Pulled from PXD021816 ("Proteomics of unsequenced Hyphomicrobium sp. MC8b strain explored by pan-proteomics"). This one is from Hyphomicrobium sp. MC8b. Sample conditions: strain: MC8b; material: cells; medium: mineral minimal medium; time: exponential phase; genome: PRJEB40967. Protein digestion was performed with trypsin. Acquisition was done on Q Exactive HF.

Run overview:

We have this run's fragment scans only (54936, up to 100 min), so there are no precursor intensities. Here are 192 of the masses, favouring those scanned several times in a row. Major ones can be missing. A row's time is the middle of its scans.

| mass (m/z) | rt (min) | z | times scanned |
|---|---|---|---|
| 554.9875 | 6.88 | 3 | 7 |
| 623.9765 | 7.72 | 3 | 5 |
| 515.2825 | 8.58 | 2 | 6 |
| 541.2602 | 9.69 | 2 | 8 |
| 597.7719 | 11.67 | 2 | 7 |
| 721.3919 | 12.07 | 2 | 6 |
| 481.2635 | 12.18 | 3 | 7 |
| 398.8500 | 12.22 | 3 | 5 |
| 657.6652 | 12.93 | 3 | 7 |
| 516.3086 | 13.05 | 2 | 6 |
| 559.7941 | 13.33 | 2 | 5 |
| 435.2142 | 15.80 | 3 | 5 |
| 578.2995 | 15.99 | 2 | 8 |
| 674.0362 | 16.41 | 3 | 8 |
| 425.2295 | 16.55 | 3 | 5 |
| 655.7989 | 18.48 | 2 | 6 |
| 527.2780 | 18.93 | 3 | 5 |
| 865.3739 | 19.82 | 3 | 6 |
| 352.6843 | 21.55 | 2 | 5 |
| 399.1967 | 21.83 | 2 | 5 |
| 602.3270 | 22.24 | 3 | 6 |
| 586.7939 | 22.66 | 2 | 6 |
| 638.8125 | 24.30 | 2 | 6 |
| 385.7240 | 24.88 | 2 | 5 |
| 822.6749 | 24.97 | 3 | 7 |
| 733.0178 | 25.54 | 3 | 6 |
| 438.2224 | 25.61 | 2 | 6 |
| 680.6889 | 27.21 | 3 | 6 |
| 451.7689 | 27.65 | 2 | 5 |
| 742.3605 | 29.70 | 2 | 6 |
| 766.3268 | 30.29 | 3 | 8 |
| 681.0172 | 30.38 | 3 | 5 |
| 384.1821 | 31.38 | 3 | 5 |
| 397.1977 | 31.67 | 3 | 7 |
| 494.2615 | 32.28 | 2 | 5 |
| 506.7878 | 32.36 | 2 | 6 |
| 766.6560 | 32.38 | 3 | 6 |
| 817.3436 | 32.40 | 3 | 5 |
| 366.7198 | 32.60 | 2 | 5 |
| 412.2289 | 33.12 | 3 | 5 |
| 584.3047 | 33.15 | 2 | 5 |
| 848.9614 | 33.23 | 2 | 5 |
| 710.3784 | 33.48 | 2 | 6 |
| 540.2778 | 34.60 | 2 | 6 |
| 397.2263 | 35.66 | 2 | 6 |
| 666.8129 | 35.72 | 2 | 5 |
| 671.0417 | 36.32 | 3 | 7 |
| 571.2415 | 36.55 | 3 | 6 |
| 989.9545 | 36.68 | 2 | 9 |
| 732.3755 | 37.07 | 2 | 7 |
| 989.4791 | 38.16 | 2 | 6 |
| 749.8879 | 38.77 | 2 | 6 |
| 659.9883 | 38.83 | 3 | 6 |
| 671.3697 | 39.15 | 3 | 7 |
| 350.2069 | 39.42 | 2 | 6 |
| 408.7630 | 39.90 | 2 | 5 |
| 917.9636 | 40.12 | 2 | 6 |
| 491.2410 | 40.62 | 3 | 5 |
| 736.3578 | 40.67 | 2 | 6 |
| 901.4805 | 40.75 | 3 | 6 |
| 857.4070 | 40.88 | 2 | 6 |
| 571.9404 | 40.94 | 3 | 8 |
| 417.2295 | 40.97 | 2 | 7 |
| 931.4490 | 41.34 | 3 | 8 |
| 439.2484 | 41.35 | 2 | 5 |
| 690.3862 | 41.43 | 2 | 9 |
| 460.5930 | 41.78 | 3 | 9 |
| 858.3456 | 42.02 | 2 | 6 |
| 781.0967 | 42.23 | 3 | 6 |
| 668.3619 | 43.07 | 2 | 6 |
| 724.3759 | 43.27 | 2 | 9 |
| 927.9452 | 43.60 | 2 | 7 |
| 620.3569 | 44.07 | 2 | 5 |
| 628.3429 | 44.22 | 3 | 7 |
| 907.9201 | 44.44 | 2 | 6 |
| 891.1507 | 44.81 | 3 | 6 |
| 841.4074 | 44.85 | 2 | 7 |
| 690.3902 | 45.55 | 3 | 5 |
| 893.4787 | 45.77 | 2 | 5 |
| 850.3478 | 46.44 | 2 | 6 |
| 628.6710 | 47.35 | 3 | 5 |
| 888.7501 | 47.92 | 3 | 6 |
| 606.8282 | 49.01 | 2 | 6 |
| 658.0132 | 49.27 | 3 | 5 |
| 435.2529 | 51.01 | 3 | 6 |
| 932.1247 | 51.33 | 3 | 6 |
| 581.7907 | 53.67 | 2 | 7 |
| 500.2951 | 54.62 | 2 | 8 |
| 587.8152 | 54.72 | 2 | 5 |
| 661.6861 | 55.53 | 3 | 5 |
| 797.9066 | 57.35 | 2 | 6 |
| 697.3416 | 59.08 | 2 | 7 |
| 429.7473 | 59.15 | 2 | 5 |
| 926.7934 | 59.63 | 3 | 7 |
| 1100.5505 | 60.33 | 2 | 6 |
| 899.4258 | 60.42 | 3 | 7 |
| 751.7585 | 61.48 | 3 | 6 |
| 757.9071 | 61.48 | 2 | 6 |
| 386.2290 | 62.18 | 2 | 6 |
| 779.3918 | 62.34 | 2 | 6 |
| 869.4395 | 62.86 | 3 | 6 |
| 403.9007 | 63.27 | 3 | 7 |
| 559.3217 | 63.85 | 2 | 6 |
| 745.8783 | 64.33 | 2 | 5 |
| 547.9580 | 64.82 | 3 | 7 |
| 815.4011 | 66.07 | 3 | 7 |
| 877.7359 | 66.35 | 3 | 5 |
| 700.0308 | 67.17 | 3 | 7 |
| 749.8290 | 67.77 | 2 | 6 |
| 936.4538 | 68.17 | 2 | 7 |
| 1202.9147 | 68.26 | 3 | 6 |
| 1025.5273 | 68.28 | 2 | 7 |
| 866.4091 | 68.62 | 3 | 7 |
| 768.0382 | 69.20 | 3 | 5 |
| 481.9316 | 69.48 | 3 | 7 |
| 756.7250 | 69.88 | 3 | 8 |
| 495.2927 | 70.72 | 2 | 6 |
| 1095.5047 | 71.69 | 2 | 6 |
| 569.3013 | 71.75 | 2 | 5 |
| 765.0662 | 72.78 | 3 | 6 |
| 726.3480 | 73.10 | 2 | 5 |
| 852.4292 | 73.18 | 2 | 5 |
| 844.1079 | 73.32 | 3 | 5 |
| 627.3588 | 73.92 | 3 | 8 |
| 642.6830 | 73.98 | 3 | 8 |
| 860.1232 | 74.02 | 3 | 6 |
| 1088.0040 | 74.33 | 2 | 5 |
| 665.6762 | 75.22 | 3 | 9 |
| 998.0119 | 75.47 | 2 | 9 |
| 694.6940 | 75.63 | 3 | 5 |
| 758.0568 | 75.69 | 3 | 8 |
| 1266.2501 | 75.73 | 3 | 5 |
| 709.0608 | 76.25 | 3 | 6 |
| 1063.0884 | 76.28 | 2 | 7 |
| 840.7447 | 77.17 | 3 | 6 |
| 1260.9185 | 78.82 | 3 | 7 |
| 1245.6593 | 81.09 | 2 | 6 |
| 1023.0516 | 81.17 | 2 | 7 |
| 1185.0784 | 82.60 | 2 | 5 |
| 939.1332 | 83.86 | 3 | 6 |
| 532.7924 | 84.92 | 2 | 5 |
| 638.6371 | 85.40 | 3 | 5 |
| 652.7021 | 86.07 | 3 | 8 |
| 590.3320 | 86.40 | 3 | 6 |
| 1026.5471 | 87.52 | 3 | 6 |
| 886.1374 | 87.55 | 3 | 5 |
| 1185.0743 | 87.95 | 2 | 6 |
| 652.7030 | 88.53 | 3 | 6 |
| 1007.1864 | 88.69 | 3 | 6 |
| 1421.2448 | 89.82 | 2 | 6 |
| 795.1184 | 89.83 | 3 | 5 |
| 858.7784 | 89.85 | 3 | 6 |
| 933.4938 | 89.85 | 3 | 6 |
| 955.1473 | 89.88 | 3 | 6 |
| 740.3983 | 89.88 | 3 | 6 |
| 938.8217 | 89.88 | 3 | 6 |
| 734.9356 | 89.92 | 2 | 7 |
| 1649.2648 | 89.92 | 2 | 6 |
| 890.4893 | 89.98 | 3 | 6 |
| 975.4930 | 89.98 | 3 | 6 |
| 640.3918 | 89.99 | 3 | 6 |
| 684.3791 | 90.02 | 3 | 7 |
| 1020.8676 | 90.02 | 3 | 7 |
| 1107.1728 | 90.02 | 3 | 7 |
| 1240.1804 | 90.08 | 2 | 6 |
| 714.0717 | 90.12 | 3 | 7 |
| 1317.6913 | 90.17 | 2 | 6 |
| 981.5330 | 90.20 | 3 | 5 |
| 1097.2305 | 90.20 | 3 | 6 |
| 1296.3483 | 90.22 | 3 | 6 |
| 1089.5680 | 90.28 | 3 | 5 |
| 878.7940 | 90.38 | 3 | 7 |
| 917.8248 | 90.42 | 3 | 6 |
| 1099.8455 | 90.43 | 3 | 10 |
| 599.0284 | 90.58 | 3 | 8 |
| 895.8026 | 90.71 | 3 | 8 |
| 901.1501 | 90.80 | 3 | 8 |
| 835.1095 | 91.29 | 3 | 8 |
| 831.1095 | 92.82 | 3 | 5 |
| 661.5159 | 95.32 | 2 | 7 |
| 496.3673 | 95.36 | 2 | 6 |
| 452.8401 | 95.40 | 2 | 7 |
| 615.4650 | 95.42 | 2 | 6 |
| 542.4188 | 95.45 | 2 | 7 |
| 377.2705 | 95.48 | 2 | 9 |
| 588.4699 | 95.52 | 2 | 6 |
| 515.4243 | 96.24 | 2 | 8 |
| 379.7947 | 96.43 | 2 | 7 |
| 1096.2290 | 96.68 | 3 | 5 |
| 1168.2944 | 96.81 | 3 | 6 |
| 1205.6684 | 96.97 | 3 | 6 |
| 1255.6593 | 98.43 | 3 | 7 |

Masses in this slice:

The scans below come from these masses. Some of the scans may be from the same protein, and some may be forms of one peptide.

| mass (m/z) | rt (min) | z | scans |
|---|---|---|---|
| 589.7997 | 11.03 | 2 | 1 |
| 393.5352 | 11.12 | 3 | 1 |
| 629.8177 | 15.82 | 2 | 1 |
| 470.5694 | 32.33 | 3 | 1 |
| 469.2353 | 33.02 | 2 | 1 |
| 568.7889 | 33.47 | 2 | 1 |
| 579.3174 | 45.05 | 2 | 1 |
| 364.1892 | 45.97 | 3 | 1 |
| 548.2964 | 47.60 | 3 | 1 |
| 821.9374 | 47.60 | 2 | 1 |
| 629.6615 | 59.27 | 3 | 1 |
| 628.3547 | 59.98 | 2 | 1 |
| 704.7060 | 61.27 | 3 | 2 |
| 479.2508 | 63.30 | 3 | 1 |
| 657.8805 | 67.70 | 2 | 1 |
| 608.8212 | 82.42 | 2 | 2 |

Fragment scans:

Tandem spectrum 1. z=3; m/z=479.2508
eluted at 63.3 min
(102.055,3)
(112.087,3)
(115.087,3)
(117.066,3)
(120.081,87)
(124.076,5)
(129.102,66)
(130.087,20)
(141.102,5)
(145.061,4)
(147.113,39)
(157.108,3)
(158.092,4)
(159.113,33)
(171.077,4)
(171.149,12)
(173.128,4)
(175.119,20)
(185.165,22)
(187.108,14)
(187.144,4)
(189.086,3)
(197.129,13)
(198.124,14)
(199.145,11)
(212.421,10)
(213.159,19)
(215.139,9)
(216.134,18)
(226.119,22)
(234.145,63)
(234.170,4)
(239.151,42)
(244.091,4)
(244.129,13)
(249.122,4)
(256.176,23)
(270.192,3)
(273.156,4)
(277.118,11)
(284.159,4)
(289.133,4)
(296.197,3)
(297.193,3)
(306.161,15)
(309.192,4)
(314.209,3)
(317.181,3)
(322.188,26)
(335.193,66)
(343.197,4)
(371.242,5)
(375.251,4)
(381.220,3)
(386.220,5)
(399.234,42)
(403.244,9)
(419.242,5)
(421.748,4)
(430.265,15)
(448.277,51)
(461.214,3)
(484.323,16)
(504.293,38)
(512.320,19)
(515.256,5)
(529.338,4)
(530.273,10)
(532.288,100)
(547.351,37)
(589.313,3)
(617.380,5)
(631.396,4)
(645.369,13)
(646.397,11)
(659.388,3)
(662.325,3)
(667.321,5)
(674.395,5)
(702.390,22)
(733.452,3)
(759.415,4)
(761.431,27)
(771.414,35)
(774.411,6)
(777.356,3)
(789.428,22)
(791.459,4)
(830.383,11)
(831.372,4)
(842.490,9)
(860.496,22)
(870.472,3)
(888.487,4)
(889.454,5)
Matched peaks: 175.119: y1; 306.161: y2; 419.242: y3; 662.325: y5; 777.356: y6; 270.192: b2; 399.234: b3; 512.320: b4; 659.388: b5; 774.411: b6; 889.454: b7; 157.108: y1-H2O; 158.092: y1-NH3; 289.133: y2-NH3; 530.273: y4-NH3; 381.220: b3-H2O; 371.242: a3; 484.323: a4; 631.396: a5; 102.055: imm E; 112.087: imm R-NH3; 120.081: imm F
Putative IDs:
#1 RLELFDDQIMR (secure, 99%)

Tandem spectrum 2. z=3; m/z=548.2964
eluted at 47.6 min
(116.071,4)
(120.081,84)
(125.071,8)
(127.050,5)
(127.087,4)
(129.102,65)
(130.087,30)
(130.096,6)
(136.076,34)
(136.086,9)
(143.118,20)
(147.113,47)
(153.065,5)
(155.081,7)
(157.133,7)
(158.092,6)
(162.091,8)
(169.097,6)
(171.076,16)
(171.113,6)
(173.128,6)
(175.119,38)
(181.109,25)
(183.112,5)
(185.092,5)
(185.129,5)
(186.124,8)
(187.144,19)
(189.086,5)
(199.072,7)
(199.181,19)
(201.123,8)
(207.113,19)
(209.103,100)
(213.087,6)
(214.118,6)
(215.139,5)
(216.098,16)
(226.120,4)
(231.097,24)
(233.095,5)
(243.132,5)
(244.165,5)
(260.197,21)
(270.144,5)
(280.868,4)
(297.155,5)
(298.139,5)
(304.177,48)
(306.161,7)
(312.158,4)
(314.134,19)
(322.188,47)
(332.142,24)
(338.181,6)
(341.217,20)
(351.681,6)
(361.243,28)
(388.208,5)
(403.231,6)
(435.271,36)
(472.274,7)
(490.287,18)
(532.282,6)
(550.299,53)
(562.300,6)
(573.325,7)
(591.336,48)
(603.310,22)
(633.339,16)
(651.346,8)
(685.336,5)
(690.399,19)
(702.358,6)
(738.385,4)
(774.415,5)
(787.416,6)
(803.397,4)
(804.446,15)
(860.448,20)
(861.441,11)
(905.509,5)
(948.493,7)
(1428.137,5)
Matched peaks: 147.113: y1; 260.197: y2; 361.243: y3; 490.287: y4; 591.336: y5; 690.399: y6; 804.446: y7; 209.103: b2; 322.188: b3; 435.271: b4; 550.299: b5; 651.346: b6; 738.385: b7; 129.102: y1-H2O; 130.087: y1-NH3; 472.274: y4-H2O; 573.325: y5-H2O; 787.416: y7-NH3; 304.177: b3-H2O; 633.339: b6-H2O; 181.109: a2; 157.133: int. AL-CO; 171.076: int. TS-H2O; 173.128: int. VT-CO; 183.112: int. VT-H2O; 185.129: int. AL; 186.124: int. NV-CO; 187.144: int. TL-CO; 189.086: int. TS; 201.123: int. VT; 213.087: int. TE-H2O; 214.118: int. NV; 215.139: int. TL; 216.098: int. TN; 231.097: int. TE
Putative IDs:
#1 HALLDTSTNVTETLK (probable, 90%)

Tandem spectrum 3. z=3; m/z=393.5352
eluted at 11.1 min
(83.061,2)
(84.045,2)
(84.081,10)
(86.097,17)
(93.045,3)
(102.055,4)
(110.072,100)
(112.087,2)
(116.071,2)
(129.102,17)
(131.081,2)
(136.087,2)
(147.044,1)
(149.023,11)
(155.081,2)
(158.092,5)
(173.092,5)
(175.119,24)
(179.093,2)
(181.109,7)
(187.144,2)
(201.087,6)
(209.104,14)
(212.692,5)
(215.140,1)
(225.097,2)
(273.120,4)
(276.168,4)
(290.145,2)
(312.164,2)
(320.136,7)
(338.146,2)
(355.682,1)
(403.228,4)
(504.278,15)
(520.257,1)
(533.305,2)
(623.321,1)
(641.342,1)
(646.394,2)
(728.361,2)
Matched peaks: 175.119: y1; 290.145: y2; 403.228: y3; 504.278: y4; 641.342: y5; 728.361: y6; 209.104: b2; 338.146: b3; 158.092: y1-NH3; 273.120: y2-NH3; 623.321: y5-H2O; 312.164: y5-H2O^2; 355.682: y6-H2O^2; 320.136: b3-H2O; 520.257: b5-H2O; 181.109: a2; 173.092: int. AE-CO; 187.144: int. TL-CO; 201.087: int. AE; 215.140: int. TL; 225.097: int. SH; 84.045: imm E-H2O; 86.097: imm L/I; 102.055: imm E; 110.072: imm H; 112.087: imm R-NH3
Putative IDs:
#1 HAELSHTLDR (secure, 99%)

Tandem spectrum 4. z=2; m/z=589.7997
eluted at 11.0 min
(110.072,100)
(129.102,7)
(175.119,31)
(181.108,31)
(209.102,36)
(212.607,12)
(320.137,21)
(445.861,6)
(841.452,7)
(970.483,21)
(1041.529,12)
Matched peaks: 175.119: y1; 841.452: y7; 970.483: y8; 1041.529: y9; 209.102: b2; 320.137: b3-H2O; 181.108: a2; 110.072: imm H
Putative IDs:
#1 HAELSHTLDR (probable, 90%)

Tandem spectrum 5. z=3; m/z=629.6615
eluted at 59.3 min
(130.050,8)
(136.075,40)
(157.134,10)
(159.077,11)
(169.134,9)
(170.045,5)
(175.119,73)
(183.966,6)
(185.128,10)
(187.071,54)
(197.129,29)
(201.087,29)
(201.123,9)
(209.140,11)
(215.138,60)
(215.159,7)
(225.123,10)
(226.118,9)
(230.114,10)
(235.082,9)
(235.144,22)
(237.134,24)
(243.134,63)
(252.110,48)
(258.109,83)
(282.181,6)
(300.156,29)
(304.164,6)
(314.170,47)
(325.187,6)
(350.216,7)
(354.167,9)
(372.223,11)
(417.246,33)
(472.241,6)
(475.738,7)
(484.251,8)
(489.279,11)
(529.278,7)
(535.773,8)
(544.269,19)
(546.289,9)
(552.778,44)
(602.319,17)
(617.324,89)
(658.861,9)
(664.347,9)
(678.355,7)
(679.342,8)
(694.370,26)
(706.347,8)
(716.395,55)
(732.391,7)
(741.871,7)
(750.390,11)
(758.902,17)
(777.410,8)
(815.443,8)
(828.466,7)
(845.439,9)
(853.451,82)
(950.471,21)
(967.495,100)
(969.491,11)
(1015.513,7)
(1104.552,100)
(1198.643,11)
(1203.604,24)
Matched peaks: 175.119: y1; 304.164: y2; 417.246: y3; 546.289: y4; 617.324: y5; 716.395: y6; 853.451: y7; 967.495: y8; 484.251: y8^2; 1104.552: y9; 552.778: y9^2; 602.319: y10^2; 658.861: y11^2; 694.370: y12^2; 758.902: y13^2; 815.443: y14^2; 258.109: b3; 300.156: y5-H2O^2; 950.471: y8-NH3; 475.738: y8-NH3^2; 544.269: y9-NH3^2; 750.390: y13-NH3^2; 230.114: a3; 157.134: int. AL-CO; 159.077: int. GE-CO; 185.128: int. AL; 187.071: int. GE; 201.087: int. EA; 209.140: int. VH-CO; 215.138: int. EL-CO; 225.123: int. EL-H2O; 237.134: int. VH; 243.134: int. EL; 252.110: int. HN; 314.170: int. LEA
Putative IDs:
#1 AGELEALVHNHVAELER (secure, 99%)

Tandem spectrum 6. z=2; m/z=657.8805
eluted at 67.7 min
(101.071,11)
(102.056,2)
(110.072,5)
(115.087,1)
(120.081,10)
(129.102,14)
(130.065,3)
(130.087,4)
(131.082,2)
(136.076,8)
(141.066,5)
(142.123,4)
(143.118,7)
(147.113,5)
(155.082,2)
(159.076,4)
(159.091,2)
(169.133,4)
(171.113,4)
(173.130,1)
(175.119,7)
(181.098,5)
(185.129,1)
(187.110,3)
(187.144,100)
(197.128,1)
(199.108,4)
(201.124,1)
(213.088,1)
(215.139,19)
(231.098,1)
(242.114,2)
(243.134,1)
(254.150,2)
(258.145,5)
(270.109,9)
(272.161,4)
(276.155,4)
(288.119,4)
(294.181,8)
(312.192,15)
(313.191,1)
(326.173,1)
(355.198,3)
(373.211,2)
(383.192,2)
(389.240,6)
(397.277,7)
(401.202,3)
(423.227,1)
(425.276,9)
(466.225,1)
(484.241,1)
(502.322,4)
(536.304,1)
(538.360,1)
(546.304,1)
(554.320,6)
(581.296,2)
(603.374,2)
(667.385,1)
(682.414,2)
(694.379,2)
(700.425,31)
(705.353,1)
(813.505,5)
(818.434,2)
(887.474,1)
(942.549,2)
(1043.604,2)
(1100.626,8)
Matched peaks: 147.113: y1; 276.155: y2; 389.240: y3; 502.322: y4; 603.374: y5; 700.425: y6; 813.505: y7; 942.549: y8; 1043.604: y9; 1100.626: y10; 215.139: b2; 272.161: b3; 373.211: b4; 129.102: y1-H2O; 130.087: y1-NH3; 258.145: y2-H2O; 682.414: y6-H2O; 197.128: b2-H2O; 254.150: b3-H2O; 355.198: b4-H2O; 484.241: b5-H2O; 694.379: b7-H2O; 187.144: a2; 131.082: int. GT-CO; 141.066: int. GT-H2O; 143.118: int. LG-CO; 159.076: int. GT; 171.113: int. LG; 181.098: int. PT-H2O; 199.108: int. PT; 213.088: int. TE-H2O; 231.098: int. TE; 243.134: int. EI; 270.109: int. GTE-H2O; 288.119: int. GTE; 294.181: int. IPT-H2O; 312.192: int. IPT; 401.202: int. LGTE; 425.276: int. IPTL; 554.320: int. PTLIE; 102.056: imm E
Putative IDs:
#1 TLGTEIPTLIEK (secure, 99%)

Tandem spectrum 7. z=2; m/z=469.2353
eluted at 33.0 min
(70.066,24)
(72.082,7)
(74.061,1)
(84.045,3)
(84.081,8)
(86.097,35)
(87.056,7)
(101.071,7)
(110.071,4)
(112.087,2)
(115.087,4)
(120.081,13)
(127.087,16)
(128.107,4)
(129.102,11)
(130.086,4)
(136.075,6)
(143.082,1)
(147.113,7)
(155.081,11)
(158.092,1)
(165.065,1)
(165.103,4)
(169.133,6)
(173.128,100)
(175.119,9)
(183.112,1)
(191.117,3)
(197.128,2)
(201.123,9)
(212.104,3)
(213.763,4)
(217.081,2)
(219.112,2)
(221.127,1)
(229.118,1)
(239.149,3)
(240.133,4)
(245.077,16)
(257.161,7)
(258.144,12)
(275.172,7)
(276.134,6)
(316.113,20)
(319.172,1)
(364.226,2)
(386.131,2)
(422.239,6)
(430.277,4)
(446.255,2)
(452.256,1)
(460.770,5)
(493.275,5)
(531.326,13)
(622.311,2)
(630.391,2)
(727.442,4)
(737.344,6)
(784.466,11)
Matched peaks: 147.113: y1; 275.172: y2; 422.239: y3; 493.275: y4; 737.344: y6; 201.123: b2; 129.102: y1-H2O; 130.086: y1-NH3; 257.161: y2-H2O; 258.144: y2-NH3; 183.112: b2-H2O; 173.128: a2; 191.117: int. AF-CO; 217.081: int. DE-CO; 219.112: int. AF; 229.118: int. LD; 245.077: int. DE; 276.134: int. FQ; 316.113: int. DEA; 84.045: imm E-H2O; 84.081: imm K-NH3; 86.097: imm L/I; 101.071: imm Q; 120.081: imm F
Putative IDs:
#1 SLDEAFQK (secure, 99%)

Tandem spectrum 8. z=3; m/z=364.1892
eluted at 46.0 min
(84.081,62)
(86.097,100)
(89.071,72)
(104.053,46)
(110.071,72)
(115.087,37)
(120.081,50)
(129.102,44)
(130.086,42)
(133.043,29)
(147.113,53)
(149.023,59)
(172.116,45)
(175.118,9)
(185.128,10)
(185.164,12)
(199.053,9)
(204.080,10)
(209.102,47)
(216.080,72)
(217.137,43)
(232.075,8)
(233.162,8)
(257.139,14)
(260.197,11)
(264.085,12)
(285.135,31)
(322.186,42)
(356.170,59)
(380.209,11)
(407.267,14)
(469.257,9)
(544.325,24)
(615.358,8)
Matched peaks: 147.113: y1; 260.197: y2; 407.267: y3; 544.325: y4; 615.358: y5; 232.075: b2; 129.102: y1-H2O; 130.086: y1-NH3; 204.080: a2; 322.186: int. IAH; 356.170: int. AHF; 469.257: int. IAHF; 84.081: imm K-NH3; 86.097: imm L/I; 104.053: imm M; 110.071: imm H; 120.081: imm F; 133.043: imm C(cam)
Putative IDs:
#1 AC[Carbamidomethyl]MIAHFLK (probable, 95%)

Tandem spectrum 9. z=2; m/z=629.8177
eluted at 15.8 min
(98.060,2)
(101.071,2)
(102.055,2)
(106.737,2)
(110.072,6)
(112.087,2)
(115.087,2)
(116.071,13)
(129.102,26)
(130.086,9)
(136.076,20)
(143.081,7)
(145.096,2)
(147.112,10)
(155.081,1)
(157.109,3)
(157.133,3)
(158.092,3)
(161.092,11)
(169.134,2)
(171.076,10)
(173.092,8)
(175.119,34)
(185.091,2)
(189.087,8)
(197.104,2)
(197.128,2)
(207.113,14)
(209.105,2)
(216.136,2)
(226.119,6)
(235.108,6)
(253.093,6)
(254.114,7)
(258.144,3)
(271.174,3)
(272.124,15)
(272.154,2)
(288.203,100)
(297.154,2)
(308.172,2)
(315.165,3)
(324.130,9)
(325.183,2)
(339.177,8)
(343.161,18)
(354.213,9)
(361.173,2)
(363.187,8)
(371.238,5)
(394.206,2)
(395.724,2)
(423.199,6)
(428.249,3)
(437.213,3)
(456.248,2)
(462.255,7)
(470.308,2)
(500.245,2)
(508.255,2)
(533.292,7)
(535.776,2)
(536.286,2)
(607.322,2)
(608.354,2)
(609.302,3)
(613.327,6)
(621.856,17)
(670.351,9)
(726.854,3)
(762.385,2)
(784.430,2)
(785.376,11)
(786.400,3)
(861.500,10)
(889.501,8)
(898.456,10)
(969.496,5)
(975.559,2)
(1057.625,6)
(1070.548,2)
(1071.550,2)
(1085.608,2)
Matched peaks: 147.112: y1; 363.187: y3; 462.255: y4; 533.292: y5; 670.351: y6; 785.376: y7; 898.456: y8; 969.496: y9; 1070.548: y10; 535.776: y10^2; 189.087: b2; 361.173: b4; 129.102: y1-H2O; 130.086: y1-NH3; 258.144: y2-H2O; 171.076: b2-H2O; 272.124: b3-H2O; 343.161: b4-H2O; 456.248: b5-H2O; 161.092: a2; 308.172: int. HAV; 324.130: int. DHA; 423.199: int. DHAV; 437.213: int. AIDH; 102.055: imm E; 110.072: imm H; 1071.550: y10 isotope
Putative IDs:
#1 STTAIDHAVSEK (secure, 99%)

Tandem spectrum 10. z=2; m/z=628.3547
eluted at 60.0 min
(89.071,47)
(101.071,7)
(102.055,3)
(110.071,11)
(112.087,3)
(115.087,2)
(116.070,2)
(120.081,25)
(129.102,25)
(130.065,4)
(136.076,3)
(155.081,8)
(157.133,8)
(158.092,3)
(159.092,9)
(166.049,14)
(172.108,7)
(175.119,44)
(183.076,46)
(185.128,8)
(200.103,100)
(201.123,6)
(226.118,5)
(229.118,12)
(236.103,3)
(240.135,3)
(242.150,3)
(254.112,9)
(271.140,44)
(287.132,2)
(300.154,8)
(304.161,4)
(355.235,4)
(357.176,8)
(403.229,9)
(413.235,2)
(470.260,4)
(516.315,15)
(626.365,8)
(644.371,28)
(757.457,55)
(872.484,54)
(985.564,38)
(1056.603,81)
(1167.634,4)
Matched peaks: 175.119: y1; 304.161: y2; 403.229: y3; 516.315: y4; 644.371: y5; 757.457: y6; 872.484: y7; 985.564: y8; 1056.603: y9; 200.103: b2; 271.140: b3; 158.092: y1-NH3; 287.132: y2-NH3; 626.365: y5-H2O; 1167.634: y10-NH3; 183.076: b2-NH3; 254.112: b3-NH3; 172.108: a2; 157.133: int. AL-CO; 185.128: int. AL; 201.123: int. LD-CO; 229.118: int. LD; 242.150: int. IQ; 300.154: int. ALD; 355.235: int. IQL; 357.176: int. DIQ; 470.260: int. LDIQ; 101.071: imm Q; 102.055: imm E; 112.087: imm R-NH3
Putative IDs:
#1 AQALDIQLVER (secure, 99%)

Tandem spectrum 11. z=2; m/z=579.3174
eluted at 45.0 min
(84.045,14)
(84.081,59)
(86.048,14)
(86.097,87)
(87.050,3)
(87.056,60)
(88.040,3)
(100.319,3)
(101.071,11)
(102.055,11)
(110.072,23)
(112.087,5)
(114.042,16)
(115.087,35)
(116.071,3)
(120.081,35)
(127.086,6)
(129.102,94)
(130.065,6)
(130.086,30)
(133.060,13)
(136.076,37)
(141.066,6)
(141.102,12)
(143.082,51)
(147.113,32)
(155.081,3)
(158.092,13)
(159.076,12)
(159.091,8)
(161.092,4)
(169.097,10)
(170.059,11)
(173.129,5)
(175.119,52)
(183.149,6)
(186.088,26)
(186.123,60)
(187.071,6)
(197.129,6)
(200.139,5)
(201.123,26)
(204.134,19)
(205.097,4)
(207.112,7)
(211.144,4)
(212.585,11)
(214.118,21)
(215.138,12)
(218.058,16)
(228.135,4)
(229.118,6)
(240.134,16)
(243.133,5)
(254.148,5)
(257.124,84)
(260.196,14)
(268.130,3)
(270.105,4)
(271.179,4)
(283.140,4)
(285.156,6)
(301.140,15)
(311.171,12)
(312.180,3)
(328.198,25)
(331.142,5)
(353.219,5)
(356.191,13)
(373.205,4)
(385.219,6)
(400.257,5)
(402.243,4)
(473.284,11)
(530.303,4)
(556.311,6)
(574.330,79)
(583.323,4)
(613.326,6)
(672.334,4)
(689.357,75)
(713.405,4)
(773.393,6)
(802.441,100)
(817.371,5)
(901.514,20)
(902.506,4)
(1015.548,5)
Matched peaks: 175.119: y1; 402.243: y3; 473.284: y4; 574.330: y5; 689.357: y6; 802.441: y7; 901.514: y8; 1015.548: y9; 143.082: b2; 257.124: b3; 356.191: b4; 158.092: y1-NH3; 271.179: y2-NH3; 385.219: y3-NH3; 672.334: y6-NH3; 115.087: a2; 328.198: a4; 186.088: int. AN; 186.123: int. NV-CO; 200.139: int. NL-CO; 201.123: int. LD-CO; 214.118: int. NV; 228.135: int. NL; 229.118: int. LD; 285.156: int. ANV; 86.097: imm L/I; 87.056: imm N; 88.040: imm D; 112.087: imm R-NH3
Putative IDs:
#1 AANVLDTANLR (secure, 99%)

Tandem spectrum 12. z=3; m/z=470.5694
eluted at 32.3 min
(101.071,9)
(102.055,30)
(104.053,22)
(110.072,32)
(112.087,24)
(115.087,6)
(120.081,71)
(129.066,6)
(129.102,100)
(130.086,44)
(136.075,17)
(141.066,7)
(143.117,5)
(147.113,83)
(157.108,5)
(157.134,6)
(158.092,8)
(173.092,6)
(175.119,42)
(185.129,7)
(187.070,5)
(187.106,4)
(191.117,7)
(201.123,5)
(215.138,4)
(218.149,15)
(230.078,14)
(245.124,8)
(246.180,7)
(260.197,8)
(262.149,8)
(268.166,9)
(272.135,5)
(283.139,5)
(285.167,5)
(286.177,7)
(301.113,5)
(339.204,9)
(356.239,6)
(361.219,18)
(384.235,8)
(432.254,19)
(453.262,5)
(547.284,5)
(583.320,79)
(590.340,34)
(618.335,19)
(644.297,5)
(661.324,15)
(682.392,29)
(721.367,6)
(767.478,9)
Matched peaks: 175.119: y1; 262.149: y2; 361.219: y3; 432.254: y4; 547.284: y5; 661.324: y6; 285.167: b2; 384.235: b3; 618.335: b5; 157.108: y1-H2O; 158.092: y1-NH3; 245.124: y2-NH3; 644.297: y6-NH3; 453.262: b4-H2O; 356.239: a3; 590.340: a5; 301.113: int. NDA; 101.071: imm Q; 104.053: imm M; 112.087: imm R-NH3; 120.081: imm F
Putative IDs:
#1 RQVSFMNDAVSR (secure, 99%)

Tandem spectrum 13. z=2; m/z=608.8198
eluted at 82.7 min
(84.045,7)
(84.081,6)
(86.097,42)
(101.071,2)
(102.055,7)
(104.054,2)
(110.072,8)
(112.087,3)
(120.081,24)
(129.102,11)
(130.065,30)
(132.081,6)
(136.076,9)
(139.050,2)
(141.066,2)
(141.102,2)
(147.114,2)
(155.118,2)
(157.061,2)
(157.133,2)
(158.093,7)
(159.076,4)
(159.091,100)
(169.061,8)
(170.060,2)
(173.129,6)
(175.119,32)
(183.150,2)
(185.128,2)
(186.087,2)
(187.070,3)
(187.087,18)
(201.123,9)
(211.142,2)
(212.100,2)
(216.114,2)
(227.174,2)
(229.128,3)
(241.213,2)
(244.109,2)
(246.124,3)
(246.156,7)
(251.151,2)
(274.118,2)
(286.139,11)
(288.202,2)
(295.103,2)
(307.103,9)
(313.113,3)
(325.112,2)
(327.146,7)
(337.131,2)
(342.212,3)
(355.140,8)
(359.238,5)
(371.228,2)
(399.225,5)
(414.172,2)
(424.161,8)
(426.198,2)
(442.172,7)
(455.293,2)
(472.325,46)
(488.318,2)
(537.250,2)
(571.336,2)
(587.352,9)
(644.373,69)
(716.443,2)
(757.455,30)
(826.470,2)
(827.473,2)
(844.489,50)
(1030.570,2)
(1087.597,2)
Matched peaks: 175.119: y1; 246.156: y2; 359.238: y3; 472.325: y4; 587.352: y5; 644.373: y6; 757.455: y7; 844.489: y8; 1030.570: y9; 1087.597: y10; 187.070: b2; 158.093: y1-NH3; 229.128: y2-NH3; 342.212: y3-NH3; 455.293: y4-NH3; 826.470: y8-H2O; 169.061: b2-H2O; 355.140: b3-H2O; 442.172: b4-H2O; 102.055: a1; 159.076: a2; 157.133: int. LA-CO; 173.129: int. SL-CO; 185.128: int. LA; 201.123: int. SL; 216.114: int. GW-CO; 227.174: int. LL; 244.109: int. GW; 246.124: int. WS-CO; 274.118: int. WS; 286.139: int. LGD; 399.225: int. LGDL; 84.045: imm E-H2O; 86.097: imm L/I; 112.087: imm R-NH3; 159.091: imm W
Putative IDs:
#1 EGWSLGDLLAR (secure, 99%)

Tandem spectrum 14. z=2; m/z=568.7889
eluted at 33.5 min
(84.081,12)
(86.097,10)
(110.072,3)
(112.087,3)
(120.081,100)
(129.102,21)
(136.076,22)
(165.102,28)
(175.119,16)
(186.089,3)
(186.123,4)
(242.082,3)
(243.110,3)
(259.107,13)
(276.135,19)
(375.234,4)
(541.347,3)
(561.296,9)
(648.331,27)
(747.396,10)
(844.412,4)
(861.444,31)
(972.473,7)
Matched peaks: 175.119: y1; 375.234: y3; 561.296: y5; 648.331: y6; 747.396: y7; 861.444: y8; 276.135: b2; 844.412: y8-NH3; 972.473: y9-NH3; 259.107: b2-NH3; 243.110: int. QN; 86.097: imm L/I; 112.087: imm R-NH3; 120.081: imm F
Putative IDs:
#1 FQNVSGELSR (secure, 99%)

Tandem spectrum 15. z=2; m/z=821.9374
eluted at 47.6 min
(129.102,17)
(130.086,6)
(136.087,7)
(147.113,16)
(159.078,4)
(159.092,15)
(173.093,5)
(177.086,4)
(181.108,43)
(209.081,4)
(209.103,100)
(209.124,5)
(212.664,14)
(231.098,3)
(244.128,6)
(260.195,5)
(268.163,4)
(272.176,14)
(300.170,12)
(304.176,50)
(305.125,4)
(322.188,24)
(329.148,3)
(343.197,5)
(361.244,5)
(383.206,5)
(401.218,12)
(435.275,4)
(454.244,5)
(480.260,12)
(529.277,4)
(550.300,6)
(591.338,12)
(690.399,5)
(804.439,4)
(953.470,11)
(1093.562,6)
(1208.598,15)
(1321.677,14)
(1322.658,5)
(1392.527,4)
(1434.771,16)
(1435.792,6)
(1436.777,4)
Same neutral mass as scan 2, in a different charge state and at about the same time. Shared peaks include scan 2's b4, b5, y1, y2, y3, y5, y6 and y7.
Matched peaks: 147.113: y1; 260.195: y2; 361.244: y3; 591.338: y5; 690.399: y6; 804.439: y7; 1093.562: y10; 1208.598: y11; 1321.677: y12; 1434.771: y13; 209.103: b2; 322.188: b3; 435.275: b4; 550.300: b5; 953.470: b9; 129.102: y1-H2O; 130.086: y1-NH3; 304.176: b3-H2O; 181.108: a2; 231.098: int. TE
Putative IDs:
#1 HALLDTSTNVTETLK (secure, 99%)

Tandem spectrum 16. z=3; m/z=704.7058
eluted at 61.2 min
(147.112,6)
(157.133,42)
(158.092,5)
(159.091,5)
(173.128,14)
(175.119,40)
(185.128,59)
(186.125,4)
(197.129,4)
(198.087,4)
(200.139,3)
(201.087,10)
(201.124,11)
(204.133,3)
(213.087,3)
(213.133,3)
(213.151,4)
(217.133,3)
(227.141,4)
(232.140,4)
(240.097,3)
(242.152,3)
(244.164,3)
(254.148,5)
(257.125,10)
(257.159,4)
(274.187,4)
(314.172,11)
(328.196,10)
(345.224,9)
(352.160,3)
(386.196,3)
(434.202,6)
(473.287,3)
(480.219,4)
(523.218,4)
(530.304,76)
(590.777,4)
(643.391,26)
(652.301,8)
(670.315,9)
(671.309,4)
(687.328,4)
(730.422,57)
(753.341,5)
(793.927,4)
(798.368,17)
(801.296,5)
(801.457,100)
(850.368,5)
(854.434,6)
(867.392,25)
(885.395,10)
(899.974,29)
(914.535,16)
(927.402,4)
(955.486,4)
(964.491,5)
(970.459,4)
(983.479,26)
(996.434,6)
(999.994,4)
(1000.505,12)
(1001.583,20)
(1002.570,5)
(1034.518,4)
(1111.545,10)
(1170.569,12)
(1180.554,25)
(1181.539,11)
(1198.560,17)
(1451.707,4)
Matched peaks: 175.119: y1; 274.187: y2; 345.224: y3; 473.287: y4; 530.304: y5; 643.391: y6; 730.422: y7; 801.457: y8; 914.535: y9; 1001.583: y10; 793.927: y15^2; 899.974: y17^2; 964.491: y18^2; 185.128: b2; 314.172: b3; 854.434: b8; 983.479: b9; 1111.545: b10; 1198.560: b11; 158.092: y1-NH3; 257.159: y2-NH3; 328.196: y3-NH3; 955.486: y18-H2O^2; 1180.554: b11-H2O; 1181.539: b11-NH3; 590.777: b11-H2O^2; 1451.707: b14-H2O; 157.133: a2; 1170.569: a11; 173.128: int. SI-CO; 201.087: int. AE; 201.124: int. SI; 213.087: int. PD; 257.125: int. GQA; 670.315: int. PDRTAE
Putative IDs:
#1 LAEPDRTAEQSIASLGQAVR (secure, 99%)

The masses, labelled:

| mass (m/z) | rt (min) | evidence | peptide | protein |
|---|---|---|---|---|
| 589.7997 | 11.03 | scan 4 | HAELSHTLDR | Apolipoprotein A1/A4/E domain-containing protein (A0A1I7NVF7) |
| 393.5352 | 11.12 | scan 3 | HAELSHTLDR | Apolipoprotein A1/A4/E domain-containing protein (A0A1I7NVF7) |
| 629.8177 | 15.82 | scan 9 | STTAIDHAVSEK | Apolipoprotein A1/A4/E domain-containing protein (A0A1I7NVF7) |
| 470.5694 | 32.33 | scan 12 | RQVSFMNDAVSR | Apolipoprotein A1/A4/E domain-containing protein (A0A1I7NVF7) |
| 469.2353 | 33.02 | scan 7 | SLDEAFQK | a variant or close relative of Apolipoprotein A1/A4/E domain-containing protein (A0A1I7NVF7) |
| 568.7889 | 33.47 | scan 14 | FQNVSGELSR | Apolipoprotein A1/A4/E domain-containing protein (A0A1I7NVF7) |
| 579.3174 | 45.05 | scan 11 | AANVLDTANLR | a variant or close relative of Apolipoprotein A1/A4/E domain-containing protein (A0A1I7NVF7) |
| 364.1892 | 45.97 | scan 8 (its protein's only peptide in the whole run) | AC[Carbamidomethyl]MIAHFLK | NADPH-dependent 2,4-dienoyl-CoA reductase, sulfur reductase (A0A1I7NWY0) (rests on one peptide) |
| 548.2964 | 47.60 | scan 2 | HALLDTSTNVTETLK | Apolipoprotein A1/A4/E domain-containing protein (A0A1I7NVF7) |
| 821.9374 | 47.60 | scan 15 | HALLDTSTNVTETLK | Apolipoprotein A1/A4/E domain-containing protein (A0A1I7NVF7) |
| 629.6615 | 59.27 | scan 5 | AGELEALVHNHVAELER | Apolipoprotein A1/A4/E domain-containing protein (A0A1I7NVF7) |
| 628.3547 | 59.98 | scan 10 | AQALDIQLVER | a variant or close relative of Apolipoprotein A1/A4/E domain-containing protein (A0A1I7NVF7) |
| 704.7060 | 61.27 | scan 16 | LAEPDRTAEQSIASLGQAVR | Apolipoprotein A1/A4/E domain-containing protein (A0A1I7NVF7) |
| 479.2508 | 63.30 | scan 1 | RLELFDDQIMR | Apolipoprotein A1/A4/E domain-containing protein (A0A1I7NVF7) |
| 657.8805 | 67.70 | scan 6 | TLGTEIPTLIEK | Apolipoprotein A1/A4/E domain-containing protein (A0A1I7NVF7) |
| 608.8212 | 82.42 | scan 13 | EGWSLGDLLAR | Apolipoprotein A1/A4/E domain-containing protein (A0A1I7NVF7) |

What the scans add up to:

- Scans 1, 2, 3, 4, 5, 6, 7, 9, 10, 11, 12, 13, 14, 15 and 16: 13 peptides of Apolipoprotein A1/A4/E domain-containing protein (SAMN04488557_3734, A0A1I7NVF7, Hyphomicrobium facile) or of its close relatives.